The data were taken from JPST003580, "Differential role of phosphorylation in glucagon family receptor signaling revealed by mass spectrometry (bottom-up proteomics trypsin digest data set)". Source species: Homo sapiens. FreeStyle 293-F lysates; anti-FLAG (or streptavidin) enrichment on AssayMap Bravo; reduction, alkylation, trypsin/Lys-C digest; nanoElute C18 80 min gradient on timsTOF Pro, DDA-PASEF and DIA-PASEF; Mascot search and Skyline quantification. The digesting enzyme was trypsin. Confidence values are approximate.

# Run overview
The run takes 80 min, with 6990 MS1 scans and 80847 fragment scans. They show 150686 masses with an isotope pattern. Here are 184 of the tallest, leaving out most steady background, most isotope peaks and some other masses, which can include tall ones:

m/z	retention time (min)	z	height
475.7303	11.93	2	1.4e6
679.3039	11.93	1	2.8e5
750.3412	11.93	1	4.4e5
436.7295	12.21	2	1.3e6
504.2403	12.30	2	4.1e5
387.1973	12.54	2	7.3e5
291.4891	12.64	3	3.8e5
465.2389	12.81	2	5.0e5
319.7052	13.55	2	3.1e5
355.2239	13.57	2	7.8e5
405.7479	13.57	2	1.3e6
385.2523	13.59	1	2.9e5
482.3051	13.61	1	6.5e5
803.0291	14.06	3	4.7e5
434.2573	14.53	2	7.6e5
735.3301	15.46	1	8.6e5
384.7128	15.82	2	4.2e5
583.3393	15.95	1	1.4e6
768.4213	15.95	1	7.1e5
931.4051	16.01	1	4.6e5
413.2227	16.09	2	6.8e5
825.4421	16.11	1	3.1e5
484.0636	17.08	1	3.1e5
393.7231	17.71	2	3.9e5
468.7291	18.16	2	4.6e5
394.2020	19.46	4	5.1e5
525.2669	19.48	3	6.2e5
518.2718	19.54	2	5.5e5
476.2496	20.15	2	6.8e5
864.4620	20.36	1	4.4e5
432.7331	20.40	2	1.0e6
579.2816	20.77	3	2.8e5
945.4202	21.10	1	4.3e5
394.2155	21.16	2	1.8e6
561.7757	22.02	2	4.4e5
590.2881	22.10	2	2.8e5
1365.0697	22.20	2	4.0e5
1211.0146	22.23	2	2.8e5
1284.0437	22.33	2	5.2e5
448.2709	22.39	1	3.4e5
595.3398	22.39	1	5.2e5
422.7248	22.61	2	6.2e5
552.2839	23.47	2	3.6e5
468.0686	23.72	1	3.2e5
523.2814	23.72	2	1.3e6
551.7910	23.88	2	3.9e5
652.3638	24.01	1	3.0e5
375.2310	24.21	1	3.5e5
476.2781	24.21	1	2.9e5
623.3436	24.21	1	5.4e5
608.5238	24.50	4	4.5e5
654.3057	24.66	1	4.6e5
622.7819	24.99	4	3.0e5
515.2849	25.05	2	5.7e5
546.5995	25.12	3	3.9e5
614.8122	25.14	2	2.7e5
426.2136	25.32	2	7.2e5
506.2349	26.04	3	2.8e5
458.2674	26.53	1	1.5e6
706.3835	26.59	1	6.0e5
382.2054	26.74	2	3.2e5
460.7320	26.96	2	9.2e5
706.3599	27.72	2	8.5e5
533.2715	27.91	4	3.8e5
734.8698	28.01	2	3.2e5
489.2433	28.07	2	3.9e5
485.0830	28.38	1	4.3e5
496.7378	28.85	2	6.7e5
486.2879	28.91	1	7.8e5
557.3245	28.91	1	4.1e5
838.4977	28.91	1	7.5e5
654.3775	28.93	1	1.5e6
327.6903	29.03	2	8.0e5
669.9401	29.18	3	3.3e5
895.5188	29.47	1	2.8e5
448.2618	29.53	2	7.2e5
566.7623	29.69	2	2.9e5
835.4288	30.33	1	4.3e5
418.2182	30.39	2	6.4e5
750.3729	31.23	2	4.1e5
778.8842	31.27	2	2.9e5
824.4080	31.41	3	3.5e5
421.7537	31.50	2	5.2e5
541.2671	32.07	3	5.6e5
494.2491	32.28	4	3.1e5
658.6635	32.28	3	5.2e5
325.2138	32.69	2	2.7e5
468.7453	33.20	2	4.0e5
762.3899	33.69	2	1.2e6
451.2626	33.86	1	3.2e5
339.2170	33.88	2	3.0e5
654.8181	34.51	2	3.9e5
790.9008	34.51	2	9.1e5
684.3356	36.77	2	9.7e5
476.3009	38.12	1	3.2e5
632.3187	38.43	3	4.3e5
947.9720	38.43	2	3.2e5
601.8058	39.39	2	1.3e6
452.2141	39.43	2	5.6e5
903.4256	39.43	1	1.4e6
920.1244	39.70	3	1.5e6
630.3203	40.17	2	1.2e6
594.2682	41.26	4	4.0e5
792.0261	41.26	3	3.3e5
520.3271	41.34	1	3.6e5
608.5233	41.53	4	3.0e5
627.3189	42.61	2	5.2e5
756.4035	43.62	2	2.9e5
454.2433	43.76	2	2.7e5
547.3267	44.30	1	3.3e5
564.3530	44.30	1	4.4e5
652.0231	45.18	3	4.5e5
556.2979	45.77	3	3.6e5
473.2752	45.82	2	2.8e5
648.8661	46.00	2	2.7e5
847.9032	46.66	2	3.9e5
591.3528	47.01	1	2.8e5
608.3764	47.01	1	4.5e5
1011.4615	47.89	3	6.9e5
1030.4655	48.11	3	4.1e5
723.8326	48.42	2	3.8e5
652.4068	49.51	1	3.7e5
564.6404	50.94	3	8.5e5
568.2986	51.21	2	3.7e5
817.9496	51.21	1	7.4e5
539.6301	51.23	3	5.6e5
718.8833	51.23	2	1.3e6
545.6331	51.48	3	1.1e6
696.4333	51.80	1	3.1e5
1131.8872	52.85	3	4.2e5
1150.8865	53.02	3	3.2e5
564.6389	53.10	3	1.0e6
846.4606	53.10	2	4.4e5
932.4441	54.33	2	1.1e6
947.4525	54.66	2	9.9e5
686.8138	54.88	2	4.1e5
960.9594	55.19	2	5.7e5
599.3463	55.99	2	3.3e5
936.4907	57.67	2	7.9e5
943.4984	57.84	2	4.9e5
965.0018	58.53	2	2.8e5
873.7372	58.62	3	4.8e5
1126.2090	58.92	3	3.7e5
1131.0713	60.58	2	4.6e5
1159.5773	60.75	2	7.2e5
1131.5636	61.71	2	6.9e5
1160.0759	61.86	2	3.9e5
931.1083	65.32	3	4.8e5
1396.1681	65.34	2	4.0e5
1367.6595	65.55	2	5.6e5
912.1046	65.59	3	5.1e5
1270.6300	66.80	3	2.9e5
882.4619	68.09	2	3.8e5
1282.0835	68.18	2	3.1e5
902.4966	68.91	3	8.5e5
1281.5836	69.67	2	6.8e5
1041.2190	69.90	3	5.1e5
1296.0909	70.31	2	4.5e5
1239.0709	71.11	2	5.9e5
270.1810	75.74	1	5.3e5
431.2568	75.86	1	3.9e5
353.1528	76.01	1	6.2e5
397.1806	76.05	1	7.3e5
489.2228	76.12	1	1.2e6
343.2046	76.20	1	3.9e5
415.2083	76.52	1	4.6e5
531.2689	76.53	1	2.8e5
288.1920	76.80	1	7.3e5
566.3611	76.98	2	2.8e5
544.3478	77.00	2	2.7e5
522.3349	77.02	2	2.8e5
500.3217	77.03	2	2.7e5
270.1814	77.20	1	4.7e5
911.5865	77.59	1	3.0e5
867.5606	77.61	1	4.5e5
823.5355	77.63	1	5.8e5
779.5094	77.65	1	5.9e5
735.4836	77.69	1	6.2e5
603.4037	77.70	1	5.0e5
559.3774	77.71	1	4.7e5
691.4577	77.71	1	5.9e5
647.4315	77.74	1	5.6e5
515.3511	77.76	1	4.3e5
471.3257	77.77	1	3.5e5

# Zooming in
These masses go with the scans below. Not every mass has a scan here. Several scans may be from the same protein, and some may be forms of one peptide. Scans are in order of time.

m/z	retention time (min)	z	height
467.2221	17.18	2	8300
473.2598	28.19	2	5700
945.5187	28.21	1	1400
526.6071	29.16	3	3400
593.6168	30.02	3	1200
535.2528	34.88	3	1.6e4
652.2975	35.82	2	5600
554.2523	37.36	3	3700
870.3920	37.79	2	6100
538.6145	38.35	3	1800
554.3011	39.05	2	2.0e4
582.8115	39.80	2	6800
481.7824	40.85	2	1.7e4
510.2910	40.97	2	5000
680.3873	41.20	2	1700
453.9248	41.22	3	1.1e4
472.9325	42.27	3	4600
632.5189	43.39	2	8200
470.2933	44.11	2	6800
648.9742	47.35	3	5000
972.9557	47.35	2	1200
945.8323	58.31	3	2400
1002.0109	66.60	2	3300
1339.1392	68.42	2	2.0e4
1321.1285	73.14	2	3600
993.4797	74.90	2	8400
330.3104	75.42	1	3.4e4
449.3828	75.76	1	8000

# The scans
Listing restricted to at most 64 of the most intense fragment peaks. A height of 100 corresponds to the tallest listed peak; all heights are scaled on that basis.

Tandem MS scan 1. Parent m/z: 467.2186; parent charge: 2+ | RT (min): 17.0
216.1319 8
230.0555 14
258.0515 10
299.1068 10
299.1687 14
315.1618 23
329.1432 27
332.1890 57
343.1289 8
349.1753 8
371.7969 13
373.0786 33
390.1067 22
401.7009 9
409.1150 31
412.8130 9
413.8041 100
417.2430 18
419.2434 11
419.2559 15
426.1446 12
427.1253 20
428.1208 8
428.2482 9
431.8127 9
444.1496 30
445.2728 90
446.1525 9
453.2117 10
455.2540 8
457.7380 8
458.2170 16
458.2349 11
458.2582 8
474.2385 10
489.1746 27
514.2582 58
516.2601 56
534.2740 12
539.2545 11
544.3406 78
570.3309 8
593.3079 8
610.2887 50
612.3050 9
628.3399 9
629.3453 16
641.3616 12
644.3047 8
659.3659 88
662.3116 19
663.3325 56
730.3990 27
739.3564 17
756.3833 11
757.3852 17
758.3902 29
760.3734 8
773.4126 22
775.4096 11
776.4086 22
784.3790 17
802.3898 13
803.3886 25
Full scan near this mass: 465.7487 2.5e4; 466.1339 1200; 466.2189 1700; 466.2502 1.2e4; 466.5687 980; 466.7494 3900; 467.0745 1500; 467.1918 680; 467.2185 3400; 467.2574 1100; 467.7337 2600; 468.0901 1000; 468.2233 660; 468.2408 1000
Ions assigned:
332.1890,y3
445.2728,y4
544.3406,y5
659.3659,y6
773.4126,y7
390.1067,b3
489.1746,b4
315.1618,y3-NH3
428.2482,y4-NH3
641.3616,y6-H2O
756.3833,y7-NH3
258.0515,b2-NH3
373.0786,b3-NH3
458.2170,p-H2O++
299.1687,internal INA
329.1432,internal NDV
Best hit: C(cam)NDVINAK (0.90)

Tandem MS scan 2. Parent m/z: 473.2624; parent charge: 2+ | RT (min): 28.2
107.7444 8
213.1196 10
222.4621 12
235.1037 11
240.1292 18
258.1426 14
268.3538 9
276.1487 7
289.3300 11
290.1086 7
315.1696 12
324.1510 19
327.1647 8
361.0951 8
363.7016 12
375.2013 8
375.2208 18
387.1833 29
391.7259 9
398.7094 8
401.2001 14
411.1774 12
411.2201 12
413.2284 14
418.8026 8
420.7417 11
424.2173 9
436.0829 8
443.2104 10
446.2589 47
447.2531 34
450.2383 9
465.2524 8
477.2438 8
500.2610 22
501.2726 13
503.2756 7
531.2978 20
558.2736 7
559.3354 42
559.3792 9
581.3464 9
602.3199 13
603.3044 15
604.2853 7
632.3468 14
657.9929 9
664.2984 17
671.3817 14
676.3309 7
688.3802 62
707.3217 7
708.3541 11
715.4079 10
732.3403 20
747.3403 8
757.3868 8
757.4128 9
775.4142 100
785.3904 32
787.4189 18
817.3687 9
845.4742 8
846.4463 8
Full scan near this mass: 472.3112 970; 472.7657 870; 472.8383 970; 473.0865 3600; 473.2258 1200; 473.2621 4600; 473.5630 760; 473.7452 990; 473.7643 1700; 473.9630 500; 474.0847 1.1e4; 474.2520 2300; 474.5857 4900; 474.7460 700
Ions assigned:
276.1487,y2
375.2208,y3
446.2589,y4
559.3354,y5
688.3802,y6
775.4142,y7
258.1426,b2
387.1833,b3
500.2610,b4
240.1292,b2-H2O
401.2001,internal SELA
Best hit: (cam)-LSELAVEK (0.85) or something else (0.15)

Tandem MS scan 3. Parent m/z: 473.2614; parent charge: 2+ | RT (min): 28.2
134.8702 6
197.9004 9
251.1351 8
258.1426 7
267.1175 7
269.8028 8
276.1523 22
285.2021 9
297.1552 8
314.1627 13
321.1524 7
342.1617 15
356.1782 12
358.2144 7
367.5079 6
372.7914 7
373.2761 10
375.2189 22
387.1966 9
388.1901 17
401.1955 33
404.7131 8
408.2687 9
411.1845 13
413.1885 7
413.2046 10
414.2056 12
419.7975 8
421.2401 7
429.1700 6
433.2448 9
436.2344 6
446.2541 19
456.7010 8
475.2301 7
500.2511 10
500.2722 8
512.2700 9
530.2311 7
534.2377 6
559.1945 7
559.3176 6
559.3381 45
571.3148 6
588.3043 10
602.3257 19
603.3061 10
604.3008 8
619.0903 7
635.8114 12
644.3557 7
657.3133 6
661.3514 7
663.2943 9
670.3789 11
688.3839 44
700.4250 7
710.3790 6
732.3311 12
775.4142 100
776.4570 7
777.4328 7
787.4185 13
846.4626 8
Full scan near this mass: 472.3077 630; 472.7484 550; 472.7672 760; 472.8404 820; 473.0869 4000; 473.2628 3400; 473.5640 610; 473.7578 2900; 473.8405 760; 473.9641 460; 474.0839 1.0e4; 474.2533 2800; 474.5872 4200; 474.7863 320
Same precursor as scan 2 and at about the same time. Recurring here: scan 2's b2, b4, y2, y3, y4, y5, y6 and y7.
Ions assigned:
276.1523,y2
375.2189,y3
446.2541,y4
559.3381,y5
688.3839,y6
775.4142,y7
258.1426,b2
500.2722,b4
571.3148,b5
670.3789,b6
Best hit: (cam)-LSELAVEK (0.85) or something else (0.15)

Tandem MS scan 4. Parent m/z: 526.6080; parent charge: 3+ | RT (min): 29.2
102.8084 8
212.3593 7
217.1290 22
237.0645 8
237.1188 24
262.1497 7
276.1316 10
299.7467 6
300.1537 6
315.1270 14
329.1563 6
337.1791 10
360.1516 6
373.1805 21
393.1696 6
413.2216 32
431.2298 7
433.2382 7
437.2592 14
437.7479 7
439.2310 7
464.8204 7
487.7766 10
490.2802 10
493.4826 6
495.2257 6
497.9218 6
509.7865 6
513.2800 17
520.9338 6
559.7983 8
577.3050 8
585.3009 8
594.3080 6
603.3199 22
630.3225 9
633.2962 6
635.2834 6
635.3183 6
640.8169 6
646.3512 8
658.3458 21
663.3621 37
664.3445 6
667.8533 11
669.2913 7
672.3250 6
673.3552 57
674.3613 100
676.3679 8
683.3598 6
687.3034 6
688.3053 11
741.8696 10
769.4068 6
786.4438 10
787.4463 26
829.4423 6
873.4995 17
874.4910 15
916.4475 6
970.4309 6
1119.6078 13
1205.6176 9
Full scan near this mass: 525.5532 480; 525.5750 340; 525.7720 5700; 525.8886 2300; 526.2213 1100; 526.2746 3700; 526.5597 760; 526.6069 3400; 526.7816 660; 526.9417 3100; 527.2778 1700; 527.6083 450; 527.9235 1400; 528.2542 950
Ions assigned:
413.2216,y3
663.3621,y5
873.4995,y7
437.2592,y7++
487.7766,y8++
559.7983,y10++
1205.6176,y11
603.3199,y11++
373.1805,b3
646.3512,y5-NH3
594.3080,y11-H2O++
658.3458,y12-H2O++
687.3034,b7-H2O
688.3053,b7-NH3
217.1290,a2
520.9338,p-NH3+++
Best hit: PFQSGSTPLHLTHR (0.85) or something else (0.15)

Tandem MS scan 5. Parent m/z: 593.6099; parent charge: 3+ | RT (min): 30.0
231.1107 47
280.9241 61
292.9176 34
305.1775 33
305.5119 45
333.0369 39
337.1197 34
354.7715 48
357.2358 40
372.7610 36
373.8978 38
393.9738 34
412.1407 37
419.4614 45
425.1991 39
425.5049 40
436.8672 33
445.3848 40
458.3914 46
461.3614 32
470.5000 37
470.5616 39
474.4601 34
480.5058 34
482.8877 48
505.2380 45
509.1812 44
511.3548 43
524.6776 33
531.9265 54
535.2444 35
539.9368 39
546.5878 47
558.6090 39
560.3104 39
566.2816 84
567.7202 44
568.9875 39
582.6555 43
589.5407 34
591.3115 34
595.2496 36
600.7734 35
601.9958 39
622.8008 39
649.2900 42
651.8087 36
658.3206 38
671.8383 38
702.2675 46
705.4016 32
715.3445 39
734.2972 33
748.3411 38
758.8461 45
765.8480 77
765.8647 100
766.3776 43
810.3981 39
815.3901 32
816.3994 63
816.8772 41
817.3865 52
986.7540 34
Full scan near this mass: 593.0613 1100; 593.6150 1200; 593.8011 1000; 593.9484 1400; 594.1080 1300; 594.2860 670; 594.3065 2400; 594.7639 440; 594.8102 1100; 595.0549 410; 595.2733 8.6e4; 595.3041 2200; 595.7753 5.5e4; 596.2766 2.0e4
Ions assigned:
305.1775,y3
622.8008,y11++
658.3206,y12++
715.3445,y13++
765.8647,y14++
816.3994,y15++
535.2444,b5
649.2900,b6
651.8087,b11++
816.8772,b15++
231.1107,b2-H2O
Best hit: FTTNANH(cam)VVFNGDGTK (0.30) or FTTNANHVVFNGD(cam)GTK (0.05) or something else (0.65)
Localization is not certain.

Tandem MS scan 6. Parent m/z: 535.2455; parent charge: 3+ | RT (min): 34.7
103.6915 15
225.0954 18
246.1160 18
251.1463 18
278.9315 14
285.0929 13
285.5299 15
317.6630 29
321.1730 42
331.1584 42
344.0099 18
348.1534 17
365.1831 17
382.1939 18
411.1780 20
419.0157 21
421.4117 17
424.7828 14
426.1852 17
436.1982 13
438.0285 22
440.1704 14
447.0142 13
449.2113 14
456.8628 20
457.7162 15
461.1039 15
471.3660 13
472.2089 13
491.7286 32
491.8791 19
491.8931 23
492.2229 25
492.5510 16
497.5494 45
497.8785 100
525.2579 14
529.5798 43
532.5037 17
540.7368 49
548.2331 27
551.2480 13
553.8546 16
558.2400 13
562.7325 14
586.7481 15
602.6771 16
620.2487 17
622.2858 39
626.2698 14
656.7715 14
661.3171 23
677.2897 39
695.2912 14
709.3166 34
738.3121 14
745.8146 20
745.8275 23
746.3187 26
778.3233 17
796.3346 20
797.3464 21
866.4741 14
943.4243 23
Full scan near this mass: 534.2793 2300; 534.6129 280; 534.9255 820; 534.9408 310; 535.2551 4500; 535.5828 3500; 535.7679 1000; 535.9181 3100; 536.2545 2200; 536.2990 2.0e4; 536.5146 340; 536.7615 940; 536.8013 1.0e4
Ions assigned:
321.1730,y3
436.1982,y4
622.2858,y5
709.3166,y6
796.3346,y7
943.4243,y8
472.2089,y8++
540.7368,y9++
677.2897,y11++
745.8275,y12++
497.5494,y12+++
251.1463,b2
411.1780,b3
661.3171,b5
331.1584,b5++
491.7286,b8++
778.3233,y7-H2O
529.5798,p-NH3+++
548.2331,internal HC(cam)LH
Best hit: LHC(cam)LHFSSWDSSK (0.99)

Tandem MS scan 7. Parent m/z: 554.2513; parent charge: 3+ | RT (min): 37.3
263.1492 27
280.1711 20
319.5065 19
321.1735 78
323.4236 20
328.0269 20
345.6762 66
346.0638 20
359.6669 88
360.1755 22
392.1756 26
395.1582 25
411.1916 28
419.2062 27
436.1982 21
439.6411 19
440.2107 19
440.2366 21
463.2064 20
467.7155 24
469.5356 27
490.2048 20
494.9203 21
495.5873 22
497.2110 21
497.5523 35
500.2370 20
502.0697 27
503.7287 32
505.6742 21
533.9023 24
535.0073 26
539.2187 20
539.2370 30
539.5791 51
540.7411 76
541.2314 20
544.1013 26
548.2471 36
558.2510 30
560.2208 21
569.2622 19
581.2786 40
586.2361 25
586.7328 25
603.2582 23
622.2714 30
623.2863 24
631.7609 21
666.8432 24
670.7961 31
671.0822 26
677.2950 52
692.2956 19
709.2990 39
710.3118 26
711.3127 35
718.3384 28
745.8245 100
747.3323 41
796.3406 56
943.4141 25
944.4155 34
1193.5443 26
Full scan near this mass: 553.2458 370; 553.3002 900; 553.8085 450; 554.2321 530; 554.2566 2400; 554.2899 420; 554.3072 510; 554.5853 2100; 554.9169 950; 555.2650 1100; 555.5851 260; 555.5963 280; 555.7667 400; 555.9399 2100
Against scan 6, the neutral mass is about 57.02 Da heavier. Recurring here: scan 6's y4, y5, y7, y8, y9++, y11++, y12++ and y12+++. Shifted by that mass, divided by the ion's charge: that scan's b5 to 718.3384, b5++ to 359.6669.
Ions assigned:
321.1735,y3
436.1982,y4
622.2714,y5
709.2990,y6
796.3406,y7
943.4141,y8
540.7411,y9++
1193.5443,y10
677.2950,y11++
745.8245,y12++
497.5523,y12+++
581.2786,b4
718.3384,b5
359.6669,b5++
670.7961,b10++
692.2956,y6-NH3
463.2064,y8-H2O++
467.7155,b7-H2O++
280.1711,a2
440.2107,a3
548.2471,p-H2O+++
Best hit: (cam)-LHC(cam)LHFSSWDSSK (0.70) or LH(cam)C(cam)LHFSSWDSSK (0.10) or something else (0.20)
Localization is not certain.

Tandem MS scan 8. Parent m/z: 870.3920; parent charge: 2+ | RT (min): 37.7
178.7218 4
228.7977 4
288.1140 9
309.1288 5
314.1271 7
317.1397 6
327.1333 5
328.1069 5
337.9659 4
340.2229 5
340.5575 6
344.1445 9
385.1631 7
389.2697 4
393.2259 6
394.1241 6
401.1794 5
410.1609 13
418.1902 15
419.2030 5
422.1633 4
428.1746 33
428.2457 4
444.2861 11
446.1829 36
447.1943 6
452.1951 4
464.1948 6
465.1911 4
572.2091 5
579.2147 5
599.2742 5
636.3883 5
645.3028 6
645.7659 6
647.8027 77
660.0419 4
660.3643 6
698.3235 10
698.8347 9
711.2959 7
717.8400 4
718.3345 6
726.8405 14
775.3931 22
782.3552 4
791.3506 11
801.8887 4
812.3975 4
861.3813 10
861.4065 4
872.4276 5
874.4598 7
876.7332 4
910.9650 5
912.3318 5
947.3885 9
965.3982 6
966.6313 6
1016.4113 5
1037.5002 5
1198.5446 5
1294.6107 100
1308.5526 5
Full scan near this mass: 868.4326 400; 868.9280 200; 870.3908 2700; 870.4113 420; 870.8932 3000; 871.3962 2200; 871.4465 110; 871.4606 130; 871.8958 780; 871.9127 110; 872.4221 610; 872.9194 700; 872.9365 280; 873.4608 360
Ions assigned:
444.2861,y4
660.3643,y6
775.3931,y7
874.4598,y8
1037.5002,y9
599.2742,y10++
1294.6107,y11
647.8027,y11++
698.3235,y12++
726.8405,y13++
791.3506,y14++
288.1140,b3
446.1829,b5
965.3982,b9
717.8400,y13-H2O++
718.3345,y13-NH3++
782.3552,y14-H2O++
327.1333,b4-H2O
428.1746,b5-H2O
947.3885,b9-H2O
418.1902,a5
861.3813,p-H2O++
465.1911,internal YVDS
Best hit: SAEGTPC(cam)YVDSEGIVR (0.99)

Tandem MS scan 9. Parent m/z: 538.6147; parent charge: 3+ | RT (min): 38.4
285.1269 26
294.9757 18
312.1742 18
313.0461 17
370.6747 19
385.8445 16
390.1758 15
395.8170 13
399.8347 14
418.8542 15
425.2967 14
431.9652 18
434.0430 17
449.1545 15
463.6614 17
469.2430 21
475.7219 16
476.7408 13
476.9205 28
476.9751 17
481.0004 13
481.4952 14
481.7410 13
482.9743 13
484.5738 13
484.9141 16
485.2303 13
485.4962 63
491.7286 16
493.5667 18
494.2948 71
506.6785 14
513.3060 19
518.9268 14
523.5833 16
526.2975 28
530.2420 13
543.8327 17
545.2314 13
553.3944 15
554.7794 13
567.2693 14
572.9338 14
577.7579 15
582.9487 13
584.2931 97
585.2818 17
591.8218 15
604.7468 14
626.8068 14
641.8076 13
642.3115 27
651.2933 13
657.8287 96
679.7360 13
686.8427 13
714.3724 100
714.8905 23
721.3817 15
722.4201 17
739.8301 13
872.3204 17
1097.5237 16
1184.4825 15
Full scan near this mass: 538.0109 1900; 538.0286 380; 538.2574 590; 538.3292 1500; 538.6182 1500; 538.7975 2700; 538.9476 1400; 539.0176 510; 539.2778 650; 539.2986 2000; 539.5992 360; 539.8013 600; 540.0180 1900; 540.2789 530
Ions assigned:
494.2948,y4
584.2931,y9++
657.8287,y10++
714.3724,y11++
642.3115,b10++
Best hit: SVIFHNH(cam)LDYLAK (0.35) or SVIFH(cam)NHLDYLAK (0.30) or SVIFHNHLD(cam)YLAK (0.05) or something else (0.30)
Localization is not certain.

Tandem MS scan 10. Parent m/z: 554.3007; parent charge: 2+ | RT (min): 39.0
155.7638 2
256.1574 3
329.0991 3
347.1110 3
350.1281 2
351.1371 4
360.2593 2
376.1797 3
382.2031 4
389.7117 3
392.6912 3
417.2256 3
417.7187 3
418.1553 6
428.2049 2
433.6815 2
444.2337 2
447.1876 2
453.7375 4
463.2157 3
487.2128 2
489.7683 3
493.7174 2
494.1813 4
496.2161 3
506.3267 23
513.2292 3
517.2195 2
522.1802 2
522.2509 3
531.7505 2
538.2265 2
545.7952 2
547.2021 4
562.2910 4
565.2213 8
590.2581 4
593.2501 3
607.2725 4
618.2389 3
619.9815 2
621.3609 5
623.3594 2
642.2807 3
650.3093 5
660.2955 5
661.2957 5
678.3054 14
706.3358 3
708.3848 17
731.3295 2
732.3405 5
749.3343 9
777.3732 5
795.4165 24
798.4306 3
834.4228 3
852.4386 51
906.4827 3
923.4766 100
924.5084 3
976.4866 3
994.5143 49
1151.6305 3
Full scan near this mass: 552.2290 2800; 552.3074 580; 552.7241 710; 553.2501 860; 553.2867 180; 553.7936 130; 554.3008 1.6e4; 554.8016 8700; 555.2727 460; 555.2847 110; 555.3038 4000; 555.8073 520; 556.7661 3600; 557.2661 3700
Ions assigned:
506.3267,y4
621.3609,y5
708.3848,y6
795.4165,y7
852.4386,y8
923.4766,y9
994.5143,y10
749.3343,b8
834.4228,y8-H2O
417.7187,y8-H2O++
976.4866,y10-H2O
382.2031,b5-H2O
731.3295,b8-H2O
545.7952,p-NH3++
463.2157,internal SDFL
Best hit: IAAGSSDFLVK (0.99)

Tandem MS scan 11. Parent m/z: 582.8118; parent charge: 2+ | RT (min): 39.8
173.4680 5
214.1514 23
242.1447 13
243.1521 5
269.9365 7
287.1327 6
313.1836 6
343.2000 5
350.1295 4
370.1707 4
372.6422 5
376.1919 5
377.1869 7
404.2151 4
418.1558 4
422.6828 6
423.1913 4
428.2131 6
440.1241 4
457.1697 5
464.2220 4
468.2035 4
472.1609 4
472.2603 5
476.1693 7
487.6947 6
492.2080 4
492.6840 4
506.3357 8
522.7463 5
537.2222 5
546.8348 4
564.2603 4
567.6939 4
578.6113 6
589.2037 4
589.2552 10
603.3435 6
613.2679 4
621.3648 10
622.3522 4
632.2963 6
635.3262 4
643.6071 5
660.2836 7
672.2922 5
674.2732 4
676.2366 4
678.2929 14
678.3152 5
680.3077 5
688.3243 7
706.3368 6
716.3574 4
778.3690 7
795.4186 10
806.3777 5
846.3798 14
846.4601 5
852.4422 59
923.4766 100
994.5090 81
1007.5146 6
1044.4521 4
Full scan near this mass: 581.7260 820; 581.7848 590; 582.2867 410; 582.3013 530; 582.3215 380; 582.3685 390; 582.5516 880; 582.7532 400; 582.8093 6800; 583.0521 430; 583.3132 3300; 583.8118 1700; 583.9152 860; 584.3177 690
Compared with scan 10, this peptide measures about 57.02 Da heavier. Shared peaks include that scan's y4, y5, y7, y8, y9 and y10.
Ions assigned:
506.3357,y4
621.3648,y5
795.4186,y7
852.4422,y8
923.4766,y9
994.5090,y10
242.1447,b2
313.1836,b3
806.3777,b8
603.3435,y5-H2O
214.1514,a2
778.3690,a8
287.1327,internal AAGS
350.1295,internal SDF
Best hit: (cam)-IAAGSSDFLVK (0.85) or something else (0.15)

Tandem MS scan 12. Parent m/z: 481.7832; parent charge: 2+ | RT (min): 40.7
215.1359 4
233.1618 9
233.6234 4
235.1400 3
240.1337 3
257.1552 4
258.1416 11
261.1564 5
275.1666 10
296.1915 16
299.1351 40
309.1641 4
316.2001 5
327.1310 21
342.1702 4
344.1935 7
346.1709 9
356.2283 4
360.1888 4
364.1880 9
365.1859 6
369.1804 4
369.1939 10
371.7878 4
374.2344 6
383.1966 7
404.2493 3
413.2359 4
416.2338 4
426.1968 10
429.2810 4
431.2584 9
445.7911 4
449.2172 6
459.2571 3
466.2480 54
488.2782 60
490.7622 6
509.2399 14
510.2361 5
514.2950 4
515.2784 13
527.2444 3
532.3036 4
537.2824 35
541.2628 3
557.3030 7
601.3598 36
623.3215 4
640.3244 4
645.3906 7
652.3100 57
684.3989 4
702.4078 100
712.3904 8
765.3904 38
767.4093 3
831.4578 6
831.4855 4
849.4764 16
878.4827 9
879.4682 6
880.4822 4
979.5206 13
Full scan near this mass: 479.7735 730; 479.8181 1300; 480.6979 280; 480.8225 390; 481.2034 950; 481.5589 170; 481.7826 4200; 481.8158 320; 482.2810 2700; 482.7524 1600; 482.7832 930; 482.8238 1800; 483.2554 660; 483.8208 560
Ions assigned:
275.1666,y2
374.2344,y3
431.2584,y4
488.2782,y5
601.3598,y6
702.4078,y7
849.4764,y8
261.1564,b2
532.3036,b5
258.1416,y2-NH3
684.3989,y7-H2O
831.4578,y8-H2O
416.2338,y8-H2O++
344.1935,b3-H2O
514.2950,b5-H2O
233.1618,a2
Best hit: LFTIGGVQK (0.99)

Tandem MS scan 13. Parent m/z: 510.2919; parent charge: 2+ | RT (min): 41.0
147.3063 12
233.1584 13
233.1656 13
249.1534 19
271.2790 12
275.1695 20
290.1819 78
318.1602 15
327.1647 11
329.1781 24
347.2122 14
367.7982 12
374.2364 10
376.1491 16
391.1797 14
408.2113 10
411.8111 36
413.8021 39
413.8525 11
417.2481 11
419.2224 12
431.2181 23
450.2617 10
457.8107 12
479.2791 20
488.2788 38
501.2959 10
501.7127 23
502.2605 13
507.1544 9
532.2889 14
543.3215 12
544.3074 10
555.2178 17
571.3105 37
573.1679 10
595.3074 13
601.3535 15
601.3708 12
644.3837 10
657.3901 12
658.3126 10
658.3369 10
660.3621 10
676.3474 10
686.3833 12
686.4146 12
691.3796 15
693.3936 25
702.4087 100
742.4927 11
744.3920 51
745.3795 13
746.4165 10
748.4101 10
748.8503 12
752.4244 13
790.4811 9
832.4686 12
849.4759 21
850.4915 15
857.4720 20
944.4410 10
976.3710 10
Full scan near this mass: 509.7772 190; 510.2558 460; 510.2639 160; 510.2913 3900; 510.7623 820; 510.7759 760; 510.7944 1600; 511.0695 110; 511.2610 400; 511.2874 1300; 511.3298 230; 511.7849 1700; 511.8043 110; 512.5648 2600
Against scan 12, this peptide measures about 57.02 Da heavier. Recurring here: scan 12's y2, y3, y5, y7 and y8.
Ions assigned:
275.1695,y2
374.2364,y3
488.2788,y5
702.4087,y7
849.4759,y8
419.2224,b3
290.1819,a2
329.1781,internal TIGG
Best hit: (cam)-LFTIGGVQK (0.90)

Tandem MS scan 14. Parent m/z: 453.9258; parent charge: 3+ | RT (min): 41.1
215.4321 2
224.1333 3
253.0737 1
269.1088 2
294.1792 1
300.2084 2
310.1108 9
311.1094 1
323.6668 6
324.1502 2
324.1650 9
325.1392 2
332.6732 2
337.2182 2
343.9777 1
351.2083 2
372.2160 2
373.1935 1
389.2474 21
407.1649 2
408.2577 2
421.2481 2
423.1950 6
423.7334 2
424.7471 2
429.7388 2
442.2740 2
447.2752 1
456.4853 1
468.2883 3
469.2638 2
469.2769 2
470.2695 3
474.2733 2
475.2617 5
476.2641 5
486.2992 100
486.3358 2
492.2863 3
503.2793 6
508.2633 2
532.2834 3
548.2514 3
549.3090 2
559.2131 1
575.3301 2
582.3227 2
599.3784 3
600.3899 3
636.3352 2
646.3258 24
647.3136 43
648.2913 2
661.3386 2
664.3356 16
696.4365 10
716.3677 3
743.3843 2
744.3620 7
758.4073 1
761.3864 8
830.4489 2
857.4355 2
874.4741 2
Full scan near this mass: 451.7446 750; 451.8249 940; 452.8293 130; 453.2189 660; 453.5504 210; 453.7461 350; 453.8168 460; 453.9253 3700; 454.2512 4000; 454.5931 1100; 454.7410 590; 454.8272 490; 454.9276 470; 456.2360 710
Ions assigned:
389.2474,y3
486.2992,y4
599.3784,y5
696.4365,y6
503.2793,y9++
492.2863,b4
549.3090,b5
664.3356,b6
332.6732,b6++
761.3864,b7
874.4741,b8
372.2160,y3-NH3
468.2883,y4-H2O
469.2769,y4-NH3
224.1333,b2-H2O
337.2182,b3-H2O
474.2733,b4-H2O
475.2617,b4-NH3
532.2834,b5-NH3
646.3258,b6-H2O
647.3136,b6-NH3
323.6668,b6-H2O++
324.1650,b6-NH3++
743.3843,b7-H2O
744.3620,b7-NH3
857.4355,b8-NH3
310.1108,internal HGD
407.1649,internal HGDP
423.1950,internal LHGD
Best hit: QILHGDPLPLTR (0.99)

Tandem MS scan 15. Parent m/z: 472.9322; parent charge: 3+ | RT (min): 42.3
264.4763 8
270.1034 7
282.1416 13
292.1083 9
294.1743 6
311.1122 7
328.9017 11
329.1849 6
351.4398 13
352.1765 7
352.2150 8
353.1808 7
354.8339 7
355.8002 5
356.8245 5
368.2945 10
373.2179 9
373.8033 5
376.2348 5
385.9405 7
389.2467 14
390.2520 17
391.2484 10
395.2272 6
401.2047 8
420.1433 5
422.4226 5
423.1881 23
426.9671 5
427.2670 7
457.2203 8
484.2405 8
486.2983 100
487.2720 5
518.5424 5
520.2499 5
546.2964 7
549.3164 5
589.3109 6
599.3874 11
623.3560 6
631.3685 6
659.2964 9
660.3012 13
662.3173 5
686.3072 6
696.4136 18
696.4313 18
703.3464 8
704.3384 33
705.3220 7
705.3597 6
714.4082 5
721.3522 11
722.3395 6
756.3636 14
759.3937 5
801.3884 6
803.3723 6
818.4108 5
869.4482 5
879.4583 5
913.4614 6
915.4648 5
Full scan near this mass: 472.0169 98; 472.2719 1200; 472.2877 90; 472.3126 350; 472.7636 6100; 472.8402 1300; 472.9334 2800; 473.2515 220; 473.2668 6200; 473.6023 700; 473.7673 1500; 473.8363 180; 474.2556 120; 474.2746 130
Ions assigned:
389.2467,y3
486.2983,y4
599.3874,y5
696.4313,y6
549.3164,b4
721.3522,b6
818.4108,b7
282.1416,b2-NH3
395.2272,b3-NH3
589.3109,b5-NH3
703.3464,b6-H2O
704.3384,b6-NH3
352.1765,b6-H2O++
801.3884,b7-NH3
401.2047,b7-NH3++
913.4614,b8-H2O
270.1034,internal GDP
Best hit: (cam)-QILHGDPLPLTR (0.30) or something else (0.70)

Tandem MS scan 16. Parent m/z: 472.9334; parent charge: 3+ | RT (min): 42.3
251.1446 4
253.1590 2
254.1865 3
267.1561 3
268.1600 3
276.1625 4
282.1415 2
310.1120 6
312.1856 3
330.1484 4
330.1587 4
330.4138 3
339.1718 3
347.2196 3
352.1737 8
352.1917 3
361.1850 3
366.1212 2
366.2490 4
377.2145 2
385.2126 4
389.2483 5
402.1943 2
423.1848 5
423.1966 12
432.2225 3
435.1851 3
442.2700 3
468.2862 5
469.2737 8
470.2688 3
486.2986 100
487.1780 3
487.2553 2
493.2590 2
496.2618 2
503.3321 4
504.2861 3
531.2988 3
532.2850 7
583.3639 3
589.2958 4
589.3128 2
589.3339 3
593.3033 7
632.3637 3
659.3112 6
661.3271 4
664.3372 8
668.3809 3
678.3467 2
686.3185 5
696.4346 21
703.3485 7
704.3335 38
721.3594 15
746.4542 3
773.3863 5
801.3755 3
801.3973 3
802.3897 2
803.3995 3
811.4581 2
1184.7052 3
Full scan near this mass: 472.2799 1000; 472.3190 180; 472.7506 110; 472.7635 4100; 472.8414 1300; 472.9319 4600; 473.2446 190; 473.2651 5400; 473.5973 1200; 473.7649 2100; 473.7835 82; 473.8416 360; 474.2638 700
Ions assigned:
276.1625,y2
389.2483,y3
486.2986,y4
696.4346,y6
811.4581,y7
721.3594,b6
361.1850,b6++
468.2862,y4-H2O
469.2737,y4-NH3
282.1415,b2-NH3
531.2988,b4-H2O
532.2850,b4-NH3
589.3128,b5-NH3
703.3485,b6-H2O
704.3335,b6-NH3
352.1737,b6-H2O++
801.3973,b7-NH3
310.1120,internal HGD
423.1966,internal LHGD
Best hit: (cam)-QILHGDPLPLTR (0.30) or something else (0.70)

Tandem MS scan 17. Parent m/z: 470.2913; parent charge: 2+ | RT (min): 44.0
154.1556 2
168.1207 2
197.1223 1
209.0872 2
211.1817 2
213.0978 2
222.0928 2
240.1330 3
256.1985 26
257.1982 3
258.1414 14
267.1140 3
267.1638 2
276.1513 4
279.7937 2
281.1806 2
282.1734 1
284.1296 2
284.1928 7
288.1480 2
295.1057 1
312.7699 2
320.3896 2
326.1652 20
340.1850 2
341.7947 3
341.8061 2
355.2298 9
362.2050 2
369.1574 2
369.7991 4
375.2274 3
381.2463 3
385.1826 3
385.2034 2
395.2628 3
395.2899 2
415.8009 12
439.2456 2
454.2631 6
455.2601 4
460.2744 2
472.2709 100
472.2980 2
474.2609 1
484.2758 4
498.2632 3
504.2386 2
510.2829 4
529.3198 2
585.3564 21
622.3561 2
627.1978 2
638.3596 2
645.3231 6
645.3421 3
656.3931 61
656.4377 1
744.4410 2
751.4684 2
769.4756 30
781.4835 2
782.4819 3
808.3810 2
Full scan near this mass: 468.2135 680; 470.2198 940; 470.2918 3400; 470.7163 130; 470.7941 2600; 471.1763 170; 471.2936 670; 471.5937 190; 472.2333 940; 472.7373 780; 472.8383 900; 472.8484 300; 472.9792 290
Ions assigned:
276.1513,y2
375.2274,y3
472.2709,y4
585.3564,y5
656.3931,y6
769.4756,y7
284.1928,b2
355.2298,b3
258.1414,y2-H2O
454.2631,y4-H2O
751.4684,y7-H2O
256.1985,a2
326.1652,internal PVE
381.2463,internal AIPV
395.2628,internal LAIP
Best hit: (cam)-LLAIPVEK (0.90)

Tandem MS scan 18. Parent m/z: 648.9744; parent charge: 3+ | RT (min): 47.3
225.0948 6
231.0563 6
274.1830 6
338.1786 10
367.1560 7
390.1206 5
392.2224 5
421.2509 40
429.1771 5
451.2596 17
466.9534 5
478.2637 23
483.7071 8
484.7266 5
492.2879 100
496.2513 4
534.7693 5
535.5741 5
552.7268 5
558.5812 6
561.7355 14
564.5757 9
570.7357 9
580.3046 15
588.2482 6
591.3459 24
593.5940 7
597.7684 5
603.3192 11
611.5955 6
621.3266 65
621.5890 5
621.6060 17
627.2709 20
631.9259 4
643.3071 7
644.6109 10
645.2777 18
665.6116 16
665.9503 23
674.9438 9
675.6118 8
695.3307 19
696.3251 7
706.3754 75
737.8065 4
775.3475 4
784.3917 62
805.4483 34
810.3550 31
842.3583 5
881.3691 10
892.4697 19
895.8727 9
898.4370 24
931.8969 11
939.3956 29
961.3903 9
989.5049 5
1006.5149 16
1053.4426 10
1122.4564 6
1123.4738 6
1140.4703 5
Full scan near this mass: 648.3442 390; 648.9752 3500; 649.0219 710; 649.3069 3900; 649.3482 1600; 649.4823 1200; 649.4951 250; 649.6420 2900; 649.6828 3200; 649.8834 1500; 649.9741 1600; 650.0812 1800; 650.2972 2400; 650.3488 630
Ions assigned:
478.2637,y4
591.3459,y5
706.3754,y6
805.4483,y7
892.4697,y8
1006.5149,y9
225.0948,b2
338.1786,b3
451.2596,b4
580.3046,b5
695.3307,b6
810.3550,b7
939.3956,b8
1053.4426,b9
1140.4703,b10
570.7357,b10++
1122.4564,b10-H2O
561.7355,b10-H2O++
643.3071,p-NH3+++
Best hit: SHILEDDENSVDISMLK (0.99)

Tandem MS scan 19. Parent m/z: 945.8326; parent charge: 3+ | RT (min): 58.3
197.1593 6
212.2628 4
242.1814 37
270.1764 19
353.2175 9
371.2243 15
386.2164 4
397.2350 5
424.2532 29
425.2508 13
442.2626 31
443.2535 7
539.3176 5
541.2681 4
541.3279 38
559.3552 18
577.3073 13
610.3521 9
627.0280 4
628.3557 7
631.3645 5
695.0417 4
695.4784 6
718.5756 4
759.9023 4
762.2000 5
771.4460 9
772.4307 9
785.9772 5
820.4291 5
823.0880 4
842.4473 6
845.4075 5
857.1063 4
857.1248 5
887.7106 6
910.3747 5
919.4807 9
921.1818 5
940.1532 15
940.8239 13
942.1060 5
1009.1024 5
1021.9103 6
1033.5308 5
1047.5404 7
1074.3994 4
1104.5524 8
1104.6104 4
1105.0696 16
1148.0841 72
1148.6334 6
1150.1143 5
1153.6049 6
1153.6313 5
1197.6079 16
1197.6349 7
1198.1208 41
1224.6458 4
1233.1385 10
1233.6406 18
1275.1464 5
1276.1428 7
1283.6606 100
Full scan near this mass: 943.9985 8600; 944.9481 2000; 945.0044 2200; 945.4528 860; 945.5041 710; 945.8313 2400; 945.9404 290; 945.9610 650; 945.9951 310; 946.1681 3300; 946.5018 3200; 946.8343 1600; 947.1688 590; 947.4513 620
Ions assigned:
559.3552,y5
771.4460,y7
386.2164,y7++
1153.6313,y11
577.3073,y11++
1047.5404,y19++
1104.5524,y20++
1148.0841,y21++
1197.6349,y22++
1233.1385,y23++
1283.6606,y24++
270.1764,b2
371.2243,b3
442.2626,b4
541.3279,b5
628.3557,b6
1224.6458,y23-NH3++
1275.1464,y24-NH3++
353.2175,b3-H2O
424.2532,b4-H2O
610.3521,b6-H2O
759.9023,b14-NH3++
242.1814,a2
940.1532,p-NH3+++
1233.6406,y23++ M+1
Best hit: (cam)-LVTAVSNNTIQVHTFPEGVPDGILTR (0.35) or something else (0.65)

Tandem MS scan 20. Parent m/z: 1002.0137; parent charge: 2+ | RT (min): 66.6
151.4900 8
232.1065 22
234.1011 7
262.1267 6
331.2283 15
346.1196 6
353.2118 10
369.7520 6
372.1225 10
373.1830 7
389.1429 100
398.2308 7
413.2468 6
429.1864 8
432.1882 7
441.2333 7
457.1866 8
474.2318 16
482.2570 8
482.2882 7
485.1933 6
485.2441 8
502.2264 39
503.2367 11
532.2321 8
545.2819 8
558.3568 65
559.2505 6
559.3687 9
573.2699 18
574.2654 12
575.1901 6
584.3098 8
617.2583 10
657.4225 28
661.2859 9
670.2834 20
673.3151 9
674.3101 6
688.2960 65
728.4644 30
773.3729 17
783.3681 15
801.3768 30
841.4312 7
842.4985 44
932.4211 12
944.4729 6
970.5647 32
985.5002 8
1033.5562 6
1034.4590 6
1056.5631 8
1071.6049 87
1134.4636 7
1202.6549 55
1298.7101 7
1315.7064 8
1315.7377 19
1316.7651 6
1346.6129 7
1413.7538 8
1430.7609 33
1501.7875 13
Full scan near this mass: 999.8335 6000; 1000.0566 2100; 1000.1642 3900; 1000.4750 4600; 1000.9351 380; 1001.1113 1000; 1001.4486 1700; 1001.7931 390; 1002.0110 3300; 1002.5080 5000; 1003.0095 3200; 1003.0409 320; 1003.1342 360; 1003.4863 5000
Ions assigned:
331.2283,y3
558.3568,y5
657.4225,y6
728.4644,y7
842.4985,y8
970.5647,y9
1071.6049,y10
1202.6549,y11
1315.7377,y12
1430.7609,y13
1501.7875,y14
389.1429,b3
502.2264,b4
573.2699,b5
688.2960,b6
801.3768,b7
932.4211,b8
1346.6129,b12
1298.7101,y12-NH3
1413.7538,y13-NH3
670.2834,b6-H2O
783.3681,b7-H2O
Best hit: C(cam)VELADLMTQNAVNLAIK (0.99)

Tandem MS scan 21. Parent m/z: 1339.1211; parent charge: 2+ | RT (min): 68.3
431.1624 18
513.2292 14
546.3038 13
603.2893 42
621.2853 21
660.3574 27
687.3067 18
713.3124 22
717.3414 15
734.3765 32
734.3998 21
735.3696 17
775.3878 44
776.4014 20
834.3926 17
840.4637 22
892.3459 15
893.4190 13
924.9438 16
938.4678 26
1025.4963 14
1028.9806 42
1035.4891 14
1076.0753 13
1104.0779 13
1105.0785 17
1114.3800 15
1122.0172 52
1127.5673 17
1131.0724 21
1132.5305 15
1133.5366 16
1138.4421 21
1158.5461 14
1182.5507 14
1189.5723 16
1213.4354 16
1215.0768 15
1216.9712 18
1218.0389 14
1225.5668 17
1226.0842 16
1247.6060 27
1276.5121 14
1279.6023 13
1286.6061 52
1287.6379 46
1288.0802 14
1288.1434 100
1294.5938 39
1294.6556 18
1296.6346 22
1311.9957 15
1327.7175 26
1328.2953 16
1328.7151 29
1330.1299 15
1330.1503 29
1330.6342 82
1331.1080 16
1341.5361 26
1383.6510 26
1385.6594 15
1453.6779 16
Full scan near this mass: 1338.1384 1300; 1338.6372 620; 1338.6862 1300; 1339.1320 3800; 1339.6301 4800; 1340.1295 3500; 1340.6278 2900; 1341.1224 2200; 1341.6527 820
Against scan 8, the neutral mass is about 937.46 Da heavier. The peaks in common include that scan's y6, y7 and y11. Moved by the same mass: scan 8's b3 to 1225.5668 (b11 here), b5 to 1383.6510 (b13 here).
Ions assigned:
660.3574,y6
775.3878,y7
1294.5938,y11
1028.9806,y19++
1122.0172,y20++
621.2853,b5
734.3765,b6
938.4678,b8
1025.4963,b9
1225.5668,b11
1383.6510,b13
1286.6061,y23-H2O++
603.2893,b5-H2O
1330.1299,p-H2O++
1330.6342,p-NH3++
Best hit: SYLAWIGFSAEGTPC(cam)YVDSEGIVR (0.90)

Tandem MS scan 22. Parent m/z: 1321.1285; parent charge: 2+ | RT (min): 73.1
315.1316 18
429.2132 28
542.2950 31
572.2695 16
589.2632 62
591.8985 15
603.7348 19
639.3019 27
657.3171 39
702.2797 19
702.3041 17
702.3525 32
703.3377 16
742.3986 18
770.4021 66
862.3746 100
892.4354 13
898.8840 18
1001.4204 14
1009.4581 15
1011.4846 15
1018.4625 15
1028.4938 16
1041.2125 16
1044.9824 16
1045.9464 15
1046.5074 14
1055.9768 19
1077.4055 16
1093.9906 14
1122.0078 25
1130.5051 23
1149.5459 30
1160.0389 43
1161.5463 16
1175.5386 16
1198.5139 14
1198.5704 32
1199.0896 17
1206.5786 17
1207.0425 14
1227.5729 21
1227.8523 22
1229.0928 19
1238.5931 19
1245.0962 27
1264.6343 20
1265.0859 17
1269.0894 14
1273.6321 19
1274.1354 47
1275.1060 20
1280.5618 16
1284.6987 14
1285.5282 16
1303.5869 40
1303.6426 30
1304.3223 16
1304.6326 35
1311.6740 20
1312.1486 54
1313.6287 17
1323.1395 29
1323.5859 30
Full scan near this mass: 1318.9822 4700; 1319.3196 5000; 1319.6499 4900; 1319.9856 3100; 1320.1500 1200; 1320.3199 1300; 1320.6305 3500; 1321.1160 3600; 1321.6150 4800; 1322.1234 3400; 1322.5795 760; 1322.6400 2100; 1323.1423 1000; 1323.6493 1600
Ions assigned:
589.2632,y6
702.3525,y7
862.3746,y8
1046.5074,y10
1175.5386,y11
429.2132,b3
542.2950,b4
657.3171,b5
770.4021,b6
1238.5931,b10
639.3019,b5-H2O
Best hit: EWIIDLPQNEDIEAIC(cam)LGQGWAA (0.90)

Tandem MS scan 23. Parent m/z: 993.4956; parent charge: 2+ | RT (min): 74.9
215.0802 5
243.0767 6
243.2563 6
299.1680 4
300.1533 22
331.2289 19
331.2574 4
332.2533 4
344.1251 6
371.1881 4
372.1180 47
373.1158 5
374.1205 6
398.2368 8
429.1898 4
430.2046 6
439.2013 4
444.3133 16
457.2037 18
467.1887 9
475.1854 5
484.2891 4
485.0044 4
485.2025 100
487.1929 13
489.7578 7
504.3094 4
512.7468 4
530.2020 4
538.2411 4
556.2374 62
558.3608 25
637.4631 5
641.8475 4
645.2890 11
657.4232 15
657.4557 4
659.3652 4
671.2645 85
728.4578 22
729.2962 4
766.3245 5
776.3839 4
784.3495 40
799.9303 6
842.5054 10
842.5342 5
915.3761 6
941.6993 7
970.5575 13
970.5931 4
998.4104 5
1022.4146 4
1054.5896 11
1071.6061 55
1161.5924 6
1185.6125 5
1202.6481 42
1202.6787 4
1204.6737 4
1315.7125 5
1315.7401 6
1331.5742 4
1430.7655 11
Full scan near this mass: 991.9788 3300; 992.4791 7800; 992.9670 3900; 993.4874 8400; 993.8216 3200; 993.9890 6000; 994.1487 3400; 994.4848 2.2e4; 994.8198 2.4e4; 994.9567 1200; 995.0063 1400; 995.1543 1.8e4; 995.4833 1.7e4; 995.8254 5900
Against scan 20, the neutral mass is about 17.04 Da lighter. The peaks in common include scan 20's y6, y7, y8, y9, y10, y11, y12 and y13. Moved by the same mass: that scan's b4 to 485.2025, b5 to 556.2374, b6 to 671.2645, b7 to 784.3495, b8 to 915.3761.
Ions assigned:
331.2289,y3
444.3133,y4
558.3608,y5
657.4232,y6
728.4578,y7
842.5054,y8
970.5575,y9
1071.6061,y10
1202.6481,y11
1315.7401,y12
1430.7655,y13
243.0767,b2
372.1180,b3
485.2025,b4
556.2374,b5
671.2645,b6
784.3495,b7
915.3761,b8
1054.5896,y10-NH3
1185.6125,y11-NH3
467.1887,b4-H2O
766.3245,b7-H2O
998.4104,b9-H2O
215.0802,a2
344.1251,a3
299.1680,internal NLA
300.1533,internal LAD
398.2368,internal AVNL
Best hit: C(pyrocam)VELADLMTQNAVNLAIK (0.75) or something else (0.25)

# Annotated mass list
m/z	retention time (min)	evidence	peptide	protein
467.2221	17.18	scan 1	C(cam)NDVINAK	WDHD1
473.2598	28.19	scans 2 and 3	(cam)-LSELAVEK	WDHD1
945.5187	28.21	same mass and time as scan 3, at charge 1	(cam)-LSELAVEK	WDHD1
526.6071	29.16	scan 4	PFQSGSTPLHLTHR	WDHD1
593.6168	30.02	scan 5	FTTNANH(cam)VVFNGDGTK (only a guess)	WDHD1, if the peptide is right
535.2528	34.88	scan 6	LHC(cam)LHFSSWDSSK	WDHD1
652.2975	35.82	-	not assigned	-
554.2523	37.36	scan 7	(cam)-LHC(cam)LHFSSWDSSK (uncertain)	WDHD1, if the peptide is right
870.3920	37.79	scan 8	SAEGTPC(cam)YVDSEGIVR	WDHD1
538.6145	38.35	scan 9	SVIFHNH(cam)LDYLAK (only a guess)	WDHD1, if the peptide is right
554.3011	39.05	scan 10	IAAGSSDFLVK	WDHD1
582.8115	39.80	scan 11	(cam)-IAAGSSDFLVK	WDHD1
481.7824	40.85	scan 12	LFTIGGVQK	WDHD1
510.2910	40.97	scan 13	(cam)-LFTIGGVQK	WDHD1
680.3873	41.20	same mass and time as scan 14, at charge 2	QILHGDPLPLTR	WDHD1
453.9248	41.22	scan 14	QILHGDPLPLTR	WDHD1
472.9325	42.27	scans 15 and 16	(cam)-QILHGDPLPLTR (only a guess)	WDHD1, if the peptide is right
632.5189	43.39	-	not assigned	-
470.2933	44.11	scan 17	(cam)-LLAIPVEK	WDHD1
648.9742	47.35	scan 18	SHILEDDENSVDISMLK	WDHD1
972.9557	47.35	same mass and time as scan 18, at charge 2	SHILEDDENSVDISMLK	WDHD1
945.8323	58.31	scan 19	(cam)-LVTAVSNNTIQVHTFPEGVPDGILTR (only a guess)	WDHD1, if the peptide is right
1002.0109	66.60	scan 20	C(cam)VELADLMTQNAVNLAIK	WDHD1
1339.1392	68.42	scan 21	SYLAWIGFSAEGTPC(cam)YVDSEGIVR	WDHD1
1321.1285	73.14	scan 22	EWIIDLPQNEDIEAIC(cam)LGQGWAA	WDHD1
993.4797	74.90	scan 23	C(pyrocam)VELADLMTQNAVNLAIK (uncertain)	WDHD1, if the peptide is right
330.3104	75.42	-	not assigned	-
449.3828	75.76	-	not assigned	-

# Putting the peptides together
- Scans 1, 2, 3, 4, 6, 8, 10, 11, 12, 13, 14, 17, 18, 20, 21 and 22: 13 peptides of WD repeat and HMG-box DNA-binding protein 1 (WDHD1, O75717). These scans cover residues 109-119, 180-187, 201-208, 374-390, 432-445, 511-546, 556-564, 612-623, 625-648, 781-798 and 812-819 of its 1129 residues. Scans 5, 7, 9, 15, 16, 19 and 23 may belong here too.